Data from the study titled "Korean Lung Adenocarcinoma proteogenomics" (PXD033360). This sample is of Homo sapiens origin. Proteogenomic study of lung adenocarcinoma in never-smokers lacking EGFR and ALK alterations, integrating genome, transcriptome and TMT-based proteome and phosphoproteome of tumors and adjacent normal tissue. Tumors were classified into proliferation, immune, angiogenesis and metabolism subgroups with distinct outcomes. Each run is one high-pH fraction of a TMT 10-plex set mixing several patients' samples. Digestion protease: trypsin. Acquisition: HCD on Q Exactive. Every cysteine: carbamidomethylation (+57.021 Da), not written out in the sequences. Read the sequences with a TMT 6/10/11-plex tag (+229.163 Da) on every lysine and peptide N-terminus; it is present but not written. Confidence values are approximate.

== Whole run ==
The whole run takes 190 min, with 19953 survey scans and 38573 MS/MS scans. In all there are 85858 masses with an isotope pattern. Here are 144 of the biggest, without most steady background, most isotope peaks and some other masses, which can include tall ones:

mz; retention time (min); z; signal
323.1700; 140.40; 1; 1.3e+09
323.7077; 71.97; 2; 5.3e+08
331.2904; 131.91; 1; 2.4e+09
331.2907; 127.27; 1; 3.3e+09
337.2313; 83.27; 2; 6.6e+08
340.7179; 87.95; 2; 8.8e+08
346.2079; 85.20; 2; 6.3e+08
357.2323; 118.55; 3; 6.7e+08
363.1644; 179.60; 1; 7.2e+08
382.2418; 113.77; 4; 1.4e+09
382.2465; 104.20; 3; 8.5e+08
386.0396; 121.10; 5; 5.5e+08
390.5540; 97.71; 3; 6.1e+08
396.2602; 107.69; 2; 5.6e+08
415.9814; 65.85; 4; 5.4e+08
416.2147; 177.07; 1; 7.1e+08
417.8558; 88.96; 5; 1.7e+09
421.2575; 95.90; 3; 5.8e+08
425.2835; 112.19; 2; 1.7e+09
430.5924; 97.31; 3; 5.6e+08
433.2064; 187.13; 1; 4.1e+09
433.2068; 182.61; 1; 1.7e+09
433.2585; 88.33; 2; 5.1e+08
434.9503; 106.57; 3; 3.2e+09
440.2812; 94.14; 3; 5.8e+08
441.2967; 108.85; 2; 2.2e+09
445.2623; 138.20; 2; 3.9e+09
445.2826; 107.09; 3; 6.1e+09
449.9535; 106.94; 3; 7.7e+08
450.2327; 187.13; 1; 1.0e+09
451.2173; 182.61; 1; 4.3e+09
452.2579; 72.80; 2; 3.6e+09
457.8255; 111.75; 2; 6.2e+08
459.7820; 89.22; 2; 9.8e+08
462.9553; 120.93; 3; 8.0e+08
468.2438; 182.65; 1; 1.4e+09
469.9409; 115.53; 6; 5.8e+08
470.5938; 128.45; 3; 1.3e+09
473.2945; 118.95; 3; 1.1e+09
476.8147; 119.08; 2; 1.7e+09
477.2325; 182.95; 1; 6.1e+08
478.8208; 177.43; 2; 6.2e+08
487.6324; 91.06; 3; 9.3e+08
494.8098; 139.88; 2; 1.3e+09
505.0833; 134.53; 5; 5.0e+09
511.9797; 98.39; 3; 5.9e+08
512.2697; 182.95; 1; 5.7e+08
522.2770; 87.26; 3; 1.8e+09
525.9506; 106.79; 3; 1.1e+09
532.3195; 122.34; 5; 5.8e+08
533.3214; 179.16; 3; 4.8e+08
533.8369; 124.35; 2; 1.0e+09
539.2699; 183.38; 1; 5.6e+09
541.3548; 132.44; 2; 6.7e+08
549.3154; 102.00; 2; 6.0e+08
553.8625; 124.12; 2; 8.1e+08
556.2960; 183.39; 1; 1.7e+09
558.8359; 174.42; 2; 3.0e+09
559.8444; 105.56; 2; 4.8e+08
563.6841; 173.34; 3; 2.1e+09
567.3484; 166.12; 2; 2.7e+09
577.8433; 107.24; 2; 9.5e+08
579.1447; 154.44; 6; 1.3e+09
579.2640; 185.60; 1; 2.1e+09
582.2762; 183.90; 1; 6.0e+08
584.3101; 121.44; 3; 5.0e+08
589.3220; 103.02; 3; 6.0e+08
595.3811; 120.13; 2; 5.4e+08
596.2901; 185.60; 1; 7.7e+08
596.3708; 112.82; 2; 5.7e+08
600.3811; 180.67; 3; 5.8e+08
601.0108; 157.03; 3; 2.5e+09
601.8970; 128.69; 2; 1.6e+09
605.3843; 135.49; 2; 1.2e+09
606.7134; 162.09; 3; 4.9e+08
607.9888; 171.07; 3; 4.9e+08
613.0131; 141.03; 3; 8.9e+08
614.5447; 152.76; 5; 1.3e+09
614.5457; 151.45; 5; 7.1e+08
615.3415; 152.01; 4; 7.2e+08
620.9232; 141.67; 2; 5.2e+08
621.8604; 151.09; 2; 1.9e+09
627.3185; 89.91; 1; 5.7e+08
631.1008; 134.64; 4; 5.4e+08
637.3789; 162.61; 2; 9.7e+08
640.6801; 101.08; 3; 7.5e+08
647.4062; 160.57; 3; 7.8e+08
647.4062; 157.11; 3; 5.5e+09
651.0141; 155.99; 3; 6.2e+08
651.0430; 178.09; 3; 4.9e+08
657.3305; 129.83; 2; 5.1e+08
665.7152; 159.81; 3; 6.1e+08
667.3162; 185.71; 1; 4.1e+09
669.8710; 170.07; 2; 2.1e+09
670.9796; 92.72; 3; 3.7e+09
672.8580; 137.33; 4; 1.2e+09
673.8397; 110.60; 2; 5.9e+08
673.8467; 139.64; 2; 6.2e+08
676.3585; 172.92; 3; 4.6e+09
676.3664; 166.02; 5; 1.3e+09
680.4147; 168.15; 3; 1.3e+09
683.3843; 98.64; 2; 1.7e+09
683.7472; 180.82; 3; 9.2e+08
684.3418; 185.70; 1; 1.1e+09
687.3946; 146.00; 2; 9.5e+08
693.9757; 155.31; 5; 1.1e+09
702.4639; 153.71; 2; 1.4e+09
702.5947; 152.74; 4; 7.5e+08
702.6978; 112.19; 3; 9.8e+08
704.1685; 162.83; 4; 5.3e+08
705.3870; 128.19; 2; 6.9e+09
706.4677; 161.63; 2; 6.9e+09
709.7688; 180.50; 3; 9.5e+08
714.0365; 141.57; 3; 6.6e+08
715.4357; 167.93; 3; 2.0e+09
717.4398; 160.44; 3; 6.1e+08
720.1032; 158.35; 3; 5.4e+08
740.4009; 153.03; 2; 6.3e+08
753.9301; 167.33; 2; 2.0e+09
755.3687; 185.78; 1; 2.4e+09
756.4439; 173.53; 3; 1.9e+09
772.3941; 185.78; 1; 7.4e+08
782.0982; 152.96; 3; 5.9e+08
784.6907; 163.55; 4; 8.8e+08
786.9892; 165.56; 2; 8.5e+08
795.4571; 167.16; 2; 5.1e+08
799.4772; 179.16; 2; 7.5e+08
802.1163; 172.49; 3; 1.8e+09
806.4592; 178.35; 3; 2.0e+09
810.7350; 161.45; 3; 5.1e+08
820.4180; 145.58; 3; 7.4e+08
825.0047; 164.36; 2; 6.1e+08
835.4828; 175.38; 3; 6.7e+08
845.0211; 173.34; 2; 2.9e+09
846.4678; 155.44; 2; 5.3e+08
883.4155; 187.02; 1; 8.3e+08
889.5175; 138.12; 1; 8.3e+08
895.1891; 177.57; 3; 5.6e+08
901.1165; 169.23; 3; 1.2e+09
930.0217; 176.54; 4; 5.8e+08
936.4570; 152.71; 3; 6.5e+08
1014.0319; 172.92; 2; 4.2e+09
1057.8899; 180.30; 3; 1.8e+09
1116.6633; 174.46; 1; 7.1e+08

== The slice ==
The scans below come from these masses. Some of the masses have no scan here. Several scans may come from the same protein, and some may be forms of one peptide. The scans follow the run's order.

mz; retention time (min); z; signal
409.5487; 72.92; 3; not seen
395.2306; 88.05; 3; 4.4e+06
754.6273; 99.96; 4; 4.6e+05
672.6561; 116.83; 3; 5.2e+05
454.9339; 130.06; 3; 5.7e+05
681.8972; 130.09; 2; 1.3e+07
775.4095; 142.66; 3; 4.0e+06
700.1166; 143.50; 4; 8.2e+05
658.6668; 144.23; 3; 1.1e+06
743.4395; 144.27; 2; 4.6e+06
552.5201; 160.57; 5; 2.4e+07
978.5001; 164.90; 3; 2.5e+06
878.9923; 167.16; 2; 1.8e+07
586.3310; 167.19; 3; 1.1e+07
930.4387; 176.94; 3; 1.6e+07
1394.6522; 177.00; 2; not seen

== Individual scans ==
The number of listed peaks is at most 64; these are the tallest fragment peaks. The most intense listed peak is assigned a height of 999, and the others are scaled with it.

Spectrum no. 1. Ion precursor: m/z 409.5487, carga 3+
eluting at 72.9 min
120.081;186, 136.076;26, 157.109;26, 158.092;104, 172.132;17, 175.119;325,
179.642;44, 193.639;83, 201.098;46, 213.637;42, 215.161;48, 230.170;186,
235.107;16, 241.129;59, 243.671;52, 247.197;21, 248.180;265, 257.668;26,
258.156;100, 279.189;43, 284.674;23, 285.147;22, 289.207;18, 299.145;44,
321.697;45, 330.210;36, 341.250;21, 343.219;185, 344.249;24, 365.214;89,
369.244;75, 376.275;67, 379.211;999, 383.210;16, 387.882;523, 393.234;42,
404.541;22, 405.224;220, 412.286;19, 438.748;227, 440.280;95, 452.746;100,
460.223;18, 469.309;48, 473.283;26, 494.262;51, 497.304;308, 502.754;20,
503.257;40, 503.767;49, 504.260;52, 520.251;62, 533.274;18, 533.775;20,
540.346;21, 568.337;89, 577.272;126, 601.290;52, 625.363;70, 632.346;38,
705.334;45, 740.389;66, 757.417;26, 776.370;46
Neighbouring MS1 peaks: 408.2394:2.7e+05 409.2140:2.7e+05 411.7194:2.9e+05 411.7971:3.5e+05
What it could be:
- RAGAGDFM(ox)R via the M+1 peak [98%]
Fragment annotation:
Imm-F: 120.081
y1-H2O: 157.109
y1-NH3: 158.092
y1: 175.119
b1²⁺: 193.639
intact tag: 230.170
b3²⁺: 257.668
y2-CH4SO: 258.156
b4-NH3²⁺: 284.674
b5²⁺: 321.697
b6²⁺: 379.211
parent-CH4SO³⁺: 387.882
y3-CH4SO: 405.224
b2-NH3: 440.280
b7²⁺: 452.746
b3-NH3: 497.304
y4-CH4SO: 520.251
b4-NH3: 568.337
y5-CH4SO: 577.272
b5-NH3: 625.363
y7-CH4SO: 705.334
b6-NH3: 740.389
b6: 757.417
y8-CH4SO: 776.370

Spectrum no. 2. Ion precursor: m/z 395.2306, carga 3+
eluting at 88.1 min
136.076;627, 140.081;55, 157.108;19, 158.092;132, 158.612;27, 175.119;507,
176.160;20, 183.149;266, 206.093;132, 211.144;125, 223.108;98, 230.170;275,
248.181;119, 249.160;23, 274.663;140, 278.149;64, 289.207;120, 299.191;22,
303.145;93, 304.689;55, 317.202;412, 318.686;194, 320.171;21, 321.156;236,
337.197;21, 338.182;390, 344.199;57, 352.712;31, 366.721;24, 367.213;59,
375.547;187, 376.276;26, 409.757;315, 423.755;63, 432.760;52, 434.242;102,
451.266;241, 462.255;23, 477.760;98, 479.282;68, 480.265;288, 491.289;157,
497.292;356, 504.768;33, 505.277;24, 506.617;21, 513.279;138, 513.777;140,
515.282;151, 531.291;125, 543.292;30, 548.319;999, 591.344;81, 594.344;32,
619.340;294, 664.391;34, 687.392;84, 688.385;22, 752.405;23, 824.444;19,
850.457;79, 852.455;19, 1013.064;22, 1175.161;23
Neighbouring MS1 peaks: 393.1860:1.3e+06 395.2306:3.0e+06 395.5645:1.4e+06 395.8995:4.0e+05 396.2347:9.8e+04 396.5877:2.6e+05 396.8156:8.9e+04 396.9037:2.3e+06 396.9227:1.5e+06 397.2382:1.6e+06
What it could be:
- SYRPIYR [99%]
Fragment annotation:
Imm-Y: 136.076
y1-H2O: 157.108
y1-NH3: 158.092
y1: 175.119
internal-PI-CO: 183.149
internal-PI: 211.144
intact tag: 230.170
y4²⁺: 274.663
a1: 289.207
b1: 317.202
b3²⁺: 318.686
y2-H2O: 320.171
y2-NH3: 321.156
y2: 338.182
y5-NH3²⁺: 344.199
y5²⁺: 352.712
b4²⁺: 367.213
b5²⁺: 423.755
y6²⁺: 434.242
y3: 451.266
b2-H2O: 462.255
b2: 480.265
y4-NH3: 531.291
y4: 548.319
b3-NH3: 619.340
y5-NH3: 687.392
y6-NH3: 850.457

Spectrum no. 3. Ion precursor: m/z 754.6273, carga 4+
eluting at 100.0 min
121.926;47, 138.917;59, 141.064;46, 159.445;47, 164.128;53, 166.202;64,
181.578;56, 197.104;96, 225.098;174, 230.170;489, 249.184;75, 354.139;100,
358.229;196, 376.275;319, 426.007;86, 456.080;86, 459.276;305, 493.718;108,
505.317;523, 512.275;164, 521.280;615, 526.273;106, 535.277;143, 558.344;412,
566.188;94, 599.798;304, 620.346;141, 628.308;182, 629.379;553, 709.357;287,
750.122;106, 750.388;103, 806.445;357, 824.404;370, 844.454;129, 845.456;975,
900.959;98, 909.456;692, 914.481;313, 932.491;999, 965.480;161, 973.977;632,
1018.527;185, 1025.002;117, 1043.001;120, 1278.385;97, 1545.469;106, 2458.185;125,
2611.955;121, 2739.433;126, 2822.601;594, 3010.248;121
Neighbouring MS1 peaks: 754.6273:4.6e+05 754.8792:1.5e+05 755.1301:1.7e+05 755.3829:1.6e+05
What it could be:
- QTVATDSHEGLTENREPDSVDEK [99%]
Fragment annotation:
internal-SH-CO: 197.104
internal-SH: 225.098
intact tag: 230.170
internal-SHE: 354.139
b1: 358.229
y1: 376.275
b2: 459.276
y2: 505.317
b8-H2O²⁺: 526.273
b8²⁺: 535.277
b3: 558.344
b9²⁺: 599.798
y3: 620.346
b10²⁺: 628.308
b4: 629.379
y10²⁺: 709.357
parent-H2O⁴⁺: 750.122
y5: 806.445
y12²⁺: 824.404
b6: 845.456
y14²⁺: 909.456
b7-H2O: 914.481
b7: 932.491
y15²⁺: 973.977
y7: 1018.527

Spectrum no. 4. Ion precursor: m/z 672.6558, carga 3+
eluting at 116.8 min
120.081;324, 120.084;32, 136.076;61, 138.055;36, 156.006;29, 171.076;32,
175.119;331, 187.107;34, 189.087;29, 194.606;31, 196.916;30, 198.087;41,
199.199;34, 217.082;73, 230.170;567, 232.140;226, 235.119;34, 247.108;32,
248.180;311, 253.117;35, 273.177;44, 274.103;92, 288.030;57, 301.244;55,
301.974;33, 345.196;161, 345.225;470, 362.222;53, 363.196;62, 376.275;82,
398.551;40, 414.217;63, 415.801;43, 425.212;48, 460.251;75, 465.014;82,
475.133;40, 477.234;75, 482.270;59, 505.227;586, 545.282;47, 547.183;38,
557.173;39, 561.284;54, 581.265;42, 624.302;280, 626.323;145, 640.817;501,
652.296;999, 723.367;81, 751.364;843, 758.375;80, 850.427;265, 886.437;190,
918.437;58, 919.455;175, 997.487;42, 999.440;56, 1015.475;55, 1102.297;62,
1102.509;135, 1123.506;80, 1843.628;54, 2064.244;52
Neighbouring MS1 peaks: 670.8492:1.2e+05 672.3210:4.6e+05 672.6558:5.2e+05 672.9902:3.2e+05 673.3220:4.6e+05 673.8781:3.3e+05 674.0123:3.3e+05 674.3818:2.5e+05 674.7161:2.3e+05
What it could be:
- DCFVVSEGANTM(ox)DIGR [85%]
Fragment annotation:
Imm-F: 120.081
y1: 175.119
internal-VS: 187.107
internal-SE-CO: 189.087
internal-SE: 217.082
intact tag: 230.170
y2: 232.140
internal-SEG: 274.103
b1: 345.196
y3: 345.225
y4: 460.251
a2: 477.234
b2: 505.227
a3: 624.302
b3: 652.296
a4: 723.367
b4: 751.364
y7-CH4SO: 758.375
b5: 850.427
y9-CH4SO: 886.437
b6-H2O: 919.455
y10-CH4SO: 1015.475
y11-CH4SO: 1102.509

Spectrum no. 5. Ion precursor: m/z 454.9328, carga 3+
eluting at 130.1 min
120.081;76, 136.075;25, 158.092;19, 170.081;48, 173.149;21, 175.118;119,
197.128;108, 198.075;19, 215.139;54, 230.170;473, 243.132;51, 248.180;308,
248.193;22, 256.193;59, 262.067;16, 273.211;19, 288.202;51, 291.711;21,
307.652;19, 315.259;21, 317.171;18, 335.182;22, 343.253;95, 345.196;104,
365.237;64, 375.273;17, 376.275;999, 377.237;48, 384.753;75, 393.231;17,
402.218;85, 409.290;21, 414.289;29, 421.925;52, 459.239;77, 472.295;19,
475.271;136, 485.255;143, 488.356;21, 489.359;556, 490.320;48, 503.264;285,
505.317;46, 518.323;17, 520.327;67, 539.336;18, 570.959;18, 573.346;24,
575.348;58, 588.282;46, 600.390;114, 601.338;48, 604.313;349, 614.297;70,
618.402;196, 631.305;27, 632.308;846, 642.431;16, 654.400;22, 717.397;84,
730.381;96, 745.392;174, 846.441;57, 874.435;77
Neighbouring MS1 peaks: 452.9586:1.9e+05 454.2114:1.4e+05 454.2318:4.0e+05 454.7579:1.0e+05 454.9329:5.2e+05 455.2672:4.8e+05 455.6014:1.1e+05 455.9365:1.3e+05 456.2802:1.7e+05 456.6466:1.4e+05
What it could be:
- DGTELELK [99%]
Fragment annotation:
internal-EL-CO: 215.139
intact tag: 230.170
internal-EL: 243.132
b1: 345.196
y1: 376.275
b2: 402.218
a3: 475.271
b3-H2O: 485.255
y2: 489.359
b3: 503.264
y3-H2O: 600.390
a4: 604.313
b4-H2O: 614.297
y3: 618.402
b4: 632.308
a5: 717.397
b5: 745.392
a6: 846.441
b6: 874.435

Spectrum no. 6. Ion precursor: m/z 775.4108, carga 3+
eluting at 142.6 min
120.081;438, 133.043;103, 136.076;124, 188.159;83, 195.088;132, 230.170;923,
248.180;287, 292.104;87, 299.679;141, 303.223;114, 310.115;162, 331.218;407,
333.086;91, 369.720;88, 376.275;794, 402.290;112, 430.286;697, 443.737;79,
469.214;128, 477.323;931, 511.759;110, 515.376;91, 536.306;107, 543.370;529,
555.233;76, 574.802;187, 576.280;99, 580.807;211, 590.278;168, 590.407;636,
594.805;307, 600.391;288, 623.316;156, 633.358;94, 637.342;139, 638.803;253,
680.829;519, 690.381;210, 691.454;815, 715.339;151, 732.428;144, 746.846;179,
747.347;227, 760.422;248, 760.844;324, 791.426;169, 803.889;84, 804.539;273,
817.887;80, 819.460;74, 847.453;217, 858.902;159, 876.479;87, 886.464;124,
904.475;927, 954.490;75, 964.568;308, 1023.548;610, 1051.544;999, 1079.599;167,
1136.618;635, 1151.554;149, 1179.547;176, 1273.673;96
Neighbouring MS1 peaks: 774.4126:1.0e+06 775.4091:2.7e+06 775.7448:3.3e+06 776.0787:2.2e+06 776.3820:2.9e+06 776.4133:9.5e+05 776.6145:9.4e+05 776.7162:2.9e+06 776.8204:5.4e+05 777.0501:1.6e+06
What it could be:
- TVIGCSGFHGDCLTLTK [99%]
Fragment annotation:
Imm-F: 120.081
Imm-C(cam): 133.043
internal-HG: 195.088
intact tag: 230.170
a1: 303.223
internal-HGD: 310.115
b1: 331.218
internal-GDC: 333.086
y1: 376.275
a2: 402.290
b2: 430.286
y2: 477.323
a3: 515.376
b3: 543.370
y3: 590.407
b9²⁺: 594.805
b4: 600.391
b10²⁺: 623.316
y9²⁺: 637.342
b11²⁺: 680.829
y4: 691.454
a5: 732.428
b5: 760.422
b12²⁺: 760.844
y5: 804.539
a6: 819.460
b6: 847.453
b14-H2O²⁺: 858.902
a7: 876.479
b7-H2O: 886.464
b7: 904.475
y6: 964.568
a8: 1023.548
b8: 1051.544
y7: 1079.599
y8: 1136.618
y9: 1273.673

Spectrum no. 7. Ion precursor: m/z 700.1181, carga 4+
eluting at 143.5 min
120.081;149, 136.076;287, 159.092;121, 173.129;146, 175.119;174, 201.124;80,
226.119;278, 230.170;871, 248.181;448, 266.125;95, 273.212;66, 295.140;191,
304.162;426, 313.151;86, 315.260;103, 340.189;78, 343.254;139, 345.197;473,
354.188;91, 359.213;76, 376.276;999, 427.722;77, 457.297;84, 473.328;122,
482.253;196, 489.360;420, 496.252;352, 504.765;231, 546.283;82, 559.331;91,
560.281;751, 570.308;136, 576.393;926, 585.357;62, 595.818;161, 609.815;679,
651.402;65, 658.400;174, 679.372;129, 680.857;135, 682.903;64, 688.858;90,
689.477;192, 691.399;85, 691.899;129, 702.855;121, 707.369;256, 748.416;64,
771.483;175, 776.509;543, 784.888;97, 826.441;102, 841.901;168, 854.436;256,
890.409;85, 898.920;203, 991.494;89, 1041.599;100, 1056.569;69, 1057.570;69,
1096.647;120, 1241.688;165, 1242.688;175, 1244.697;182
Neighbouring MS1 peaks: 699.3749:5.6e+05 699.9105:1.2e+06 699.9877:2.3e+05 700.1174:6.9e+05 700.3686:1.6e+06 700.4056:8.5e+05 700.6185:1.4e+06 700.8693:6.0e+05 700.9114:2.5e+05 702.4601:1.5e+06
What it could be:
- DPAGHFHQVWYDNPQSISLK [99%]
Fragment annotation:
Imm-F: 120.081
Imm-Y: 136.076
Imm-W: 159.092
internal-SI-CO: 173.129
internal-SI: 201.124
internal-PQ: 226.119
intact tag: 230.170
internal-HQ: 266.125
internal-PQS-H2O: 295.140
internal-PQS: 313.151
b1: 345.197
b5²⁺: 354.188
y1: 376.276
b6²⁺: 427.722
y2: 489.360
b7²⁺: 496.252
b8²⁺: 560.281
b4: 570.308
y3: 576.393
b9²⁺: 609.815
a5: 679.372
y4: 689.477
b10²⁺: 702.855
b5: 707.369
y5: 776.509
a6: 826.441
b12²⁺: 841.901
b6: 854.436
b13-NH3²⁺: 890.409
b13²⁺: 898.920
b7: 991.494
Probably mixed in: LNQYFQK (2+), giving b2 457.297, b3 585.357, y3 651.402, b4 748.416, y6 1056.569

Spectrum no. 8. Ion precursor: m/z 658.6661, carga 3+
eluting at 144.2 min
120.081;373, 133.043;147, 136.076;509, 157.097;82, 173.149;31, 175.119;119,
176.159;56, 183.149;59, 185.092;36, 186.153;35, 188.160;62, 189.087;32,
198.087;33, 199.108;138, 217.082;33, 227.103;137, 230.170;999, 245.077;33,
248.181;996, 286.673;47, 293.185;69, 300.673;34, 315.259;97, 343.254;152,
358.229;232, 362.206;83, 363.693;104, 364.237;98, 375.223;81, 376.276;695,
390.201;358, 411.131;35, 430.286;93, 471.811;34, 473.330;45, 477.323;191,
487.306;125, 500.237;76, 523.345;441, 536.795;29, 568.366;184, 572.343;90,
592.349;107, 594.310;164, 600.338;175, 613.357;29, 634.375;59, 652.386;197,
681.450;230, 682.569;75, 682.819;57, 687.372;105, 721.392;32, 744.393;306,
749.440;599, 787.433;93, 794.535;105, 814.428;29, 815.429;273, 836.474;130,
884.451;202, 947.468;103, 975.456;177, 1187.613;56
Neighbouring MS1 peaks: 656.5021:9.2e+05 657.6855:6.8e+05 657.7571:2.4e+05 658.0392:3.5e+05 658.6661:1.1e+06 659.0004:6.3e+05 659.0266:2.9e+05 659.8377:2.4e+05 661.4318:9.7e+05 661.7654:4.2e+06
What it could be:
- CPLSGACYSPEFK [99%]
Fragment annotation:
Imm-F: 120.081
Imm-C(cam): 133.043
Imm-Y: 136.076
internal-SP-CO: 157.097
internal-SP: 185.092
internal-PE-CO: 199.108
internal-PE: 227.103
intact tag: 230.170
a1: 362.206
y4²⁺: 375.223
y1: 376.276
b1: 390.201
internal-CYS: 411.131
y2: 523.345
a3: 572.343
b3: 600.338
y3-H2O: 634.375
y3: 652.386
b4: 687.372
b5: 744.393
y4: 749.440
a6: 787.433
b6: 815.429
y5: 836.474
a7: 947.468
b7: 975.456

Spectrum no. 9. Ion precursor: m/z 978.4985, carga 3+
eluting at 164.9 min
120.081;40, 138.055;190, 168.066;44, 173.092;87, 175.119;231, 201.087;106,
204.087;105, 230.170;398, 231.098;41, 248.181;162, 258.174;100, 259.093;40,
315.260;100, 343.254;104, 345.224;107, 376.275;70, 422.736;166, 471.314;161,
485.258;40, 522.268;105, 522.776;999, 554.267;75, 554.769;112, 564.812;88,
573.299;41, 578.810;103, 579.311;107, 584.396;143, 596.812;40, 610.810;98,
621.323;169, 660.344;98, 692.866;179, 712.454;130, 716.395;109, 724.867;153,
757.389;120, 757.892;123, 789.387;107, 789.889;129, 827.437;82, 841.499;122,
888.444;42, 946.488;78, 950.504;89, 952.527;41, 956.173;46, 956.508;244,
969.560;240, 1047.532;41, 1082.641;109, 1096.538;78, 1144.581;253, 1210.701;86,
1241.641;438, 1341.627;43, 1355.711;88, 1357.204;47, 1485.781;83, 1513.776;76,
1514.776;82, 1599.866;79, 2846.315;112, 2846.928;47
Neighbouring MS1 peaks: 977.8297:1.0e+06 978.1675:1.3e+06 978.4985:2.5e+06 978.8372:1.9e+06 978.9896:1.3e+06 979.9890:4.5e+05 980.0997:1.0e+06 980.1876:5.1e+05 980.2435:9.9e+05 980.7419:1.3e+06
What it could be:
- RWM(ox)EVCLVEELPPTTELEEGLR via the M+2 peak [90%]
- RW(ox)MEVCLVEELPPTTELEEGLR via the M+2 peak [5%]
Fragment annotation (first sequence):
y1: 175.119
intact tag: 230.170
y3: 345.224
b6²⁺: 554.267
b6²⁺ isotope: 554.769
b7²⁺: 610.810
y11²⁺: 621.323
b8²⁺: 660.344
y6: 716.395
b9²⁺: 724.867
b10²⁺: 789.387
b10²⁺ isotope: 789.889
y8: 946.488
y9: 1047.532
y10: 1144.581
y11: 1241.641
b10-CH4SO: 1513.776
b10-CH4SO isotope: 1514.776

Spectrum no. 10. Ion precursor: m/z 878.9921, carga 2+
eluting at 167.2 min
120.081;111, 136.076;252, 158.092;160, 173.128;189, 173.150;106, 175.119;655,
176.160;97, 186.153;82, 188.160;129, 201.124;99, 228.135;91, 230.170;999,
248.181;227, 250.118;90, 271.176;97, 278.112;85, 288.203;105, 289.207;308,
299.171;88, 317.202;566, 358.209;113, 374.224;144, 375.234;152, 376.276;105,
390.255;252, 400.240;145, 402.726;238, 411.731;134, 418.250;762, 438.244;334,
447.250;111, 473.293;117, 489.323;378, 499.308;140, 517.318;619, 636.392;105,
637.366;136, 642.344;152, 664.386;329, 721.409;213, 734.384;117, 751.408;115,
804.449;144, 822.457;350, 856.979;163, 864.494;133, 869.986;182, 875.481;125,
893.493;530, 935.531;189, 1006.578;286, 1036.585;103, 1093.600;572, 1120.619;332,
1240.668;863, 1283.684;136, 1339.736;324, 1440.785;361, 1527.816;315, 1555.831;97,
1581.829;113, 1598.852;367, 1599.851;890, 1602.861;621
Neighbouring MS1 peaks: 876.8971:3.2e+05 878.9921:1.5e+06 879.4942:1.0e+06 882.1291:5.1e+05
What it could be:
- STVFGTALNYVSLR [99%]
Fragment annotation:
Imm-F: 120.081
Imm-Y: 136.076
y1-NH3: 158.092
internal-TV-CO: 173.128
y1: 175.119
internal-TV: 201.124
internal-LN: 228.135
intact tag: 230.170
internal-NY-CO: 250.118
y2-NH3: 271.176
internal-NY: 278.112
y2: 288.203
a1: 289.207
internal-ALN: 299.171
b1: 317.202
y3-NH3: 358.209
y3: 375.234
a2: 390.255
b2-H2O: 400.240
b2: 418.250
a3: 489.323
b3-H2O: 499.308
b3: 517.318
a4: 636.392
y5: 637.366
b4: 664.386
b5: 721.409
y6-NH3: 734.384
y6: 751.408
b6-H2O: 804.449
b6: 822.457
y7: 864.494
parent-H2O²⁺: 869.986
b7-H2O: 875.481
b7: 893.493
y8: 935.531
b8: 1006.578
y9: 1036.585
y10: 1093.600
b9: 1120.619
y11: 1240.668
b10: 1283.684
y12: 1339.736
y13: 1440.785

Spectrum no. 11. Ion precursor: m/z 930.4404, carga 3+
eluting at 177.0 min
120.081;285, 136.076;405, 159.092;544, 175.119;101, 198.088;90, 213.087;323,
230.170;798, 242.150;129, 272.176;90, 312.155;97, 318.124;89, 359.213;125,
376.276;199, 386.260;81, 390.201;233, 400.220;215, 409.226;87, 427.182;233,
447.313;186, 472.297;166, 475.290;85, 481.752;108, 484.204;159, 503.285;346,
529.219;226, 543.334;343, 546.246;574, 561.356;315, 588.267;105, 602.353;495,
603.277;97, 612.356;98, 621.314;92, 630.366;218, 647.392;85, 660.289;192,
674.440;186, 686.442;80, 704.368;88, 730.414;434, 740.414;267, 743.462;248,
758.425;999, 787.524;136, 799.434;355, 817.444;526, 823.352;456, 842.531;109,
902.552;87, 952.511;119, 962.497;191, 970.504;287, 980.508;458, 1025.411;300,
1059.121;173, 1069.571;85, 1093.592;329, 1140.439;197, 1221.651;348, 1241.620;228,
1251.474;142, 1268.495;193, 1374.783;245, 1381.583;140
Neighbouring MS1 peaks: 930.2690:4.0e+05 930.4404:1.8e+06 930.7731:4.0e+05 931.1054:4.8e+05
What it could be:
- CIVQSYLQWLQDSDYNPNCR via the M+1 peak [99%]
Fragment annotation:
Imm-Y: 136.076
Imm-W: 159.092
y1: 175.119
intact tag: 230.170
internal-LQ: 242.150
y2-NH3: 318.124
b1: 390.201
a2: 475.290
b2: 503.285
y4-NH3: 529.219
y4: 546.246
b3: 602.353
y5: 660.289
b4: 730.414
b5-H2O: 799.434
b5: 817.444
y6: 823.352
a6: 952.511
b6-H2O: 962.497
b6: 980.508
y8: 1025.411
b7: 1093.592
y9: 1140.439
b8: 1221.651
y10-NH3: 1251.474
y10: 1268.495
y11: 1381.583

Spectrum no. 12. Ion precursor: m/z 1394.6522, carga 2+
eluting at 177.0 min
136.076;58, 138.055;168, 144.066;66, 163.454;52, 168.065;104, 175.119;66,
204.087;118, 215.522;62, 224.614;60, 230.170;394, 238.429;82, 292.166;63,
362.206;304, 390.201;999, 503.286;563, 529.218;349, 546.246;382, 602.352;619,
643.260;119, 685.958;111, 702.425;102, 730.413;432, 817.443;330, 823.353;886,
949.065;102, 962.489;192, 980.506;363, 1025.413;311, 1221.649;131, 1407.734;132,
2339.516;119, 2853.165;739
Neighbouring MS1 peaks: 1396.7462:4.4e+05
What it could be:
- CIVQSYLQWLQDSDYNPNCR [99%]
Fragment annotation:
Imm-Y: 136.076
y1: 175.119
intact tag: 230.170
a1: 362.206
b1: 390.201
b2: 503.286
y4-NH3: 529.218
y4: 546.246
b3: 602.352
y5-NH3: 643.260
b4: 730.413
b5: 817.443
y6: 823.353
b6-H2O: 962.489
b6: 980.506
y8: 1025.413
b8: 1221.649
b9: 1407.734

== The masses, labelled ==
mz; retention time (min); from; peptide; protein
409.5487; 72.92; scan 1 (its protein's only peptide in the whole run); RAGAGDFM(ox)R via the M+1 peak; FKBP10 (rests on one peptide)
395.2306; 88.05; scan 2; SYRPIYR; COPA
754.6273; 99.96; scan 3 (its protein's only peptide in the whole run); QTVATDSHEGLTENREPDSVDEK; POLI (rests on one peptide)
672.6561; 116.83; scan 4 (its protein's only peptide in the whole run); DCFVVSEGANTM(ox)DIGR; HACL1 (rests on one peptide)
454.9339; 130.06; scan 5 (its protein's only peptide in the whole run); DGTELELK; LBR (rests on one peptide)
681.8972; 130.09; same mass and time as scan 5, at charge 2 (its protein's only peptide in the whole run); DGTELELK; LBR (rests on one peptide)
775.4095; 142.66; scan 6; TVIGCSGFHGDCLTLTK; PSMB1
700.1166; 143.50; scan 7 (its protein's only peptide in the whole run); DPAGHFHQVWYDNPQSISLK; CTBS (rests on one peptide)
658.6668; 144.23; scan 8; CPLSGACYSPEFK; COPA
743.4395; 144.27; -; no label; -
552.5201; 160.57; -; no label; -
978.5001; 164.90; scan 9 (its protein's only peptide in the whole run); RWM(ox)EVCLVEELPPTTELEEGLR via the M+2 peak (site uncertain); IQGAP2 (rests on one peptide)
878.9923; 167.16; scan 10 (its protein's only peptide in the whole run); STVFGTALNYVSLR; LSS (rests on one peptide)
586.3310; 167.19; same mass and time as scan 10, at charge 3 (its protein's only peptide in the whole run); STVFGTALNYVSLR; LSS (rests on one peptide)
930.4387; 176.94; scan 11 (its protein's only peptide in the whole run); CIVQSYLQWLQDSDYNPNCR via the M+1 peak; ZFPL1 (rests on one peptide)
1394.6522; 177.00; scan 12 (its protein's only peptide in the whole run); CIVQSYLQWLQDSDYNPNCR; ZFPL1 (rests on one peptide)

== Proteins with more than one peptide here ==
- Scans 2 and 8: 2 peptides of Coatomer subunit alpha (COPA, P53621). These scans cover residues 1172-1178 and 1185-1197 of its 1224 residues.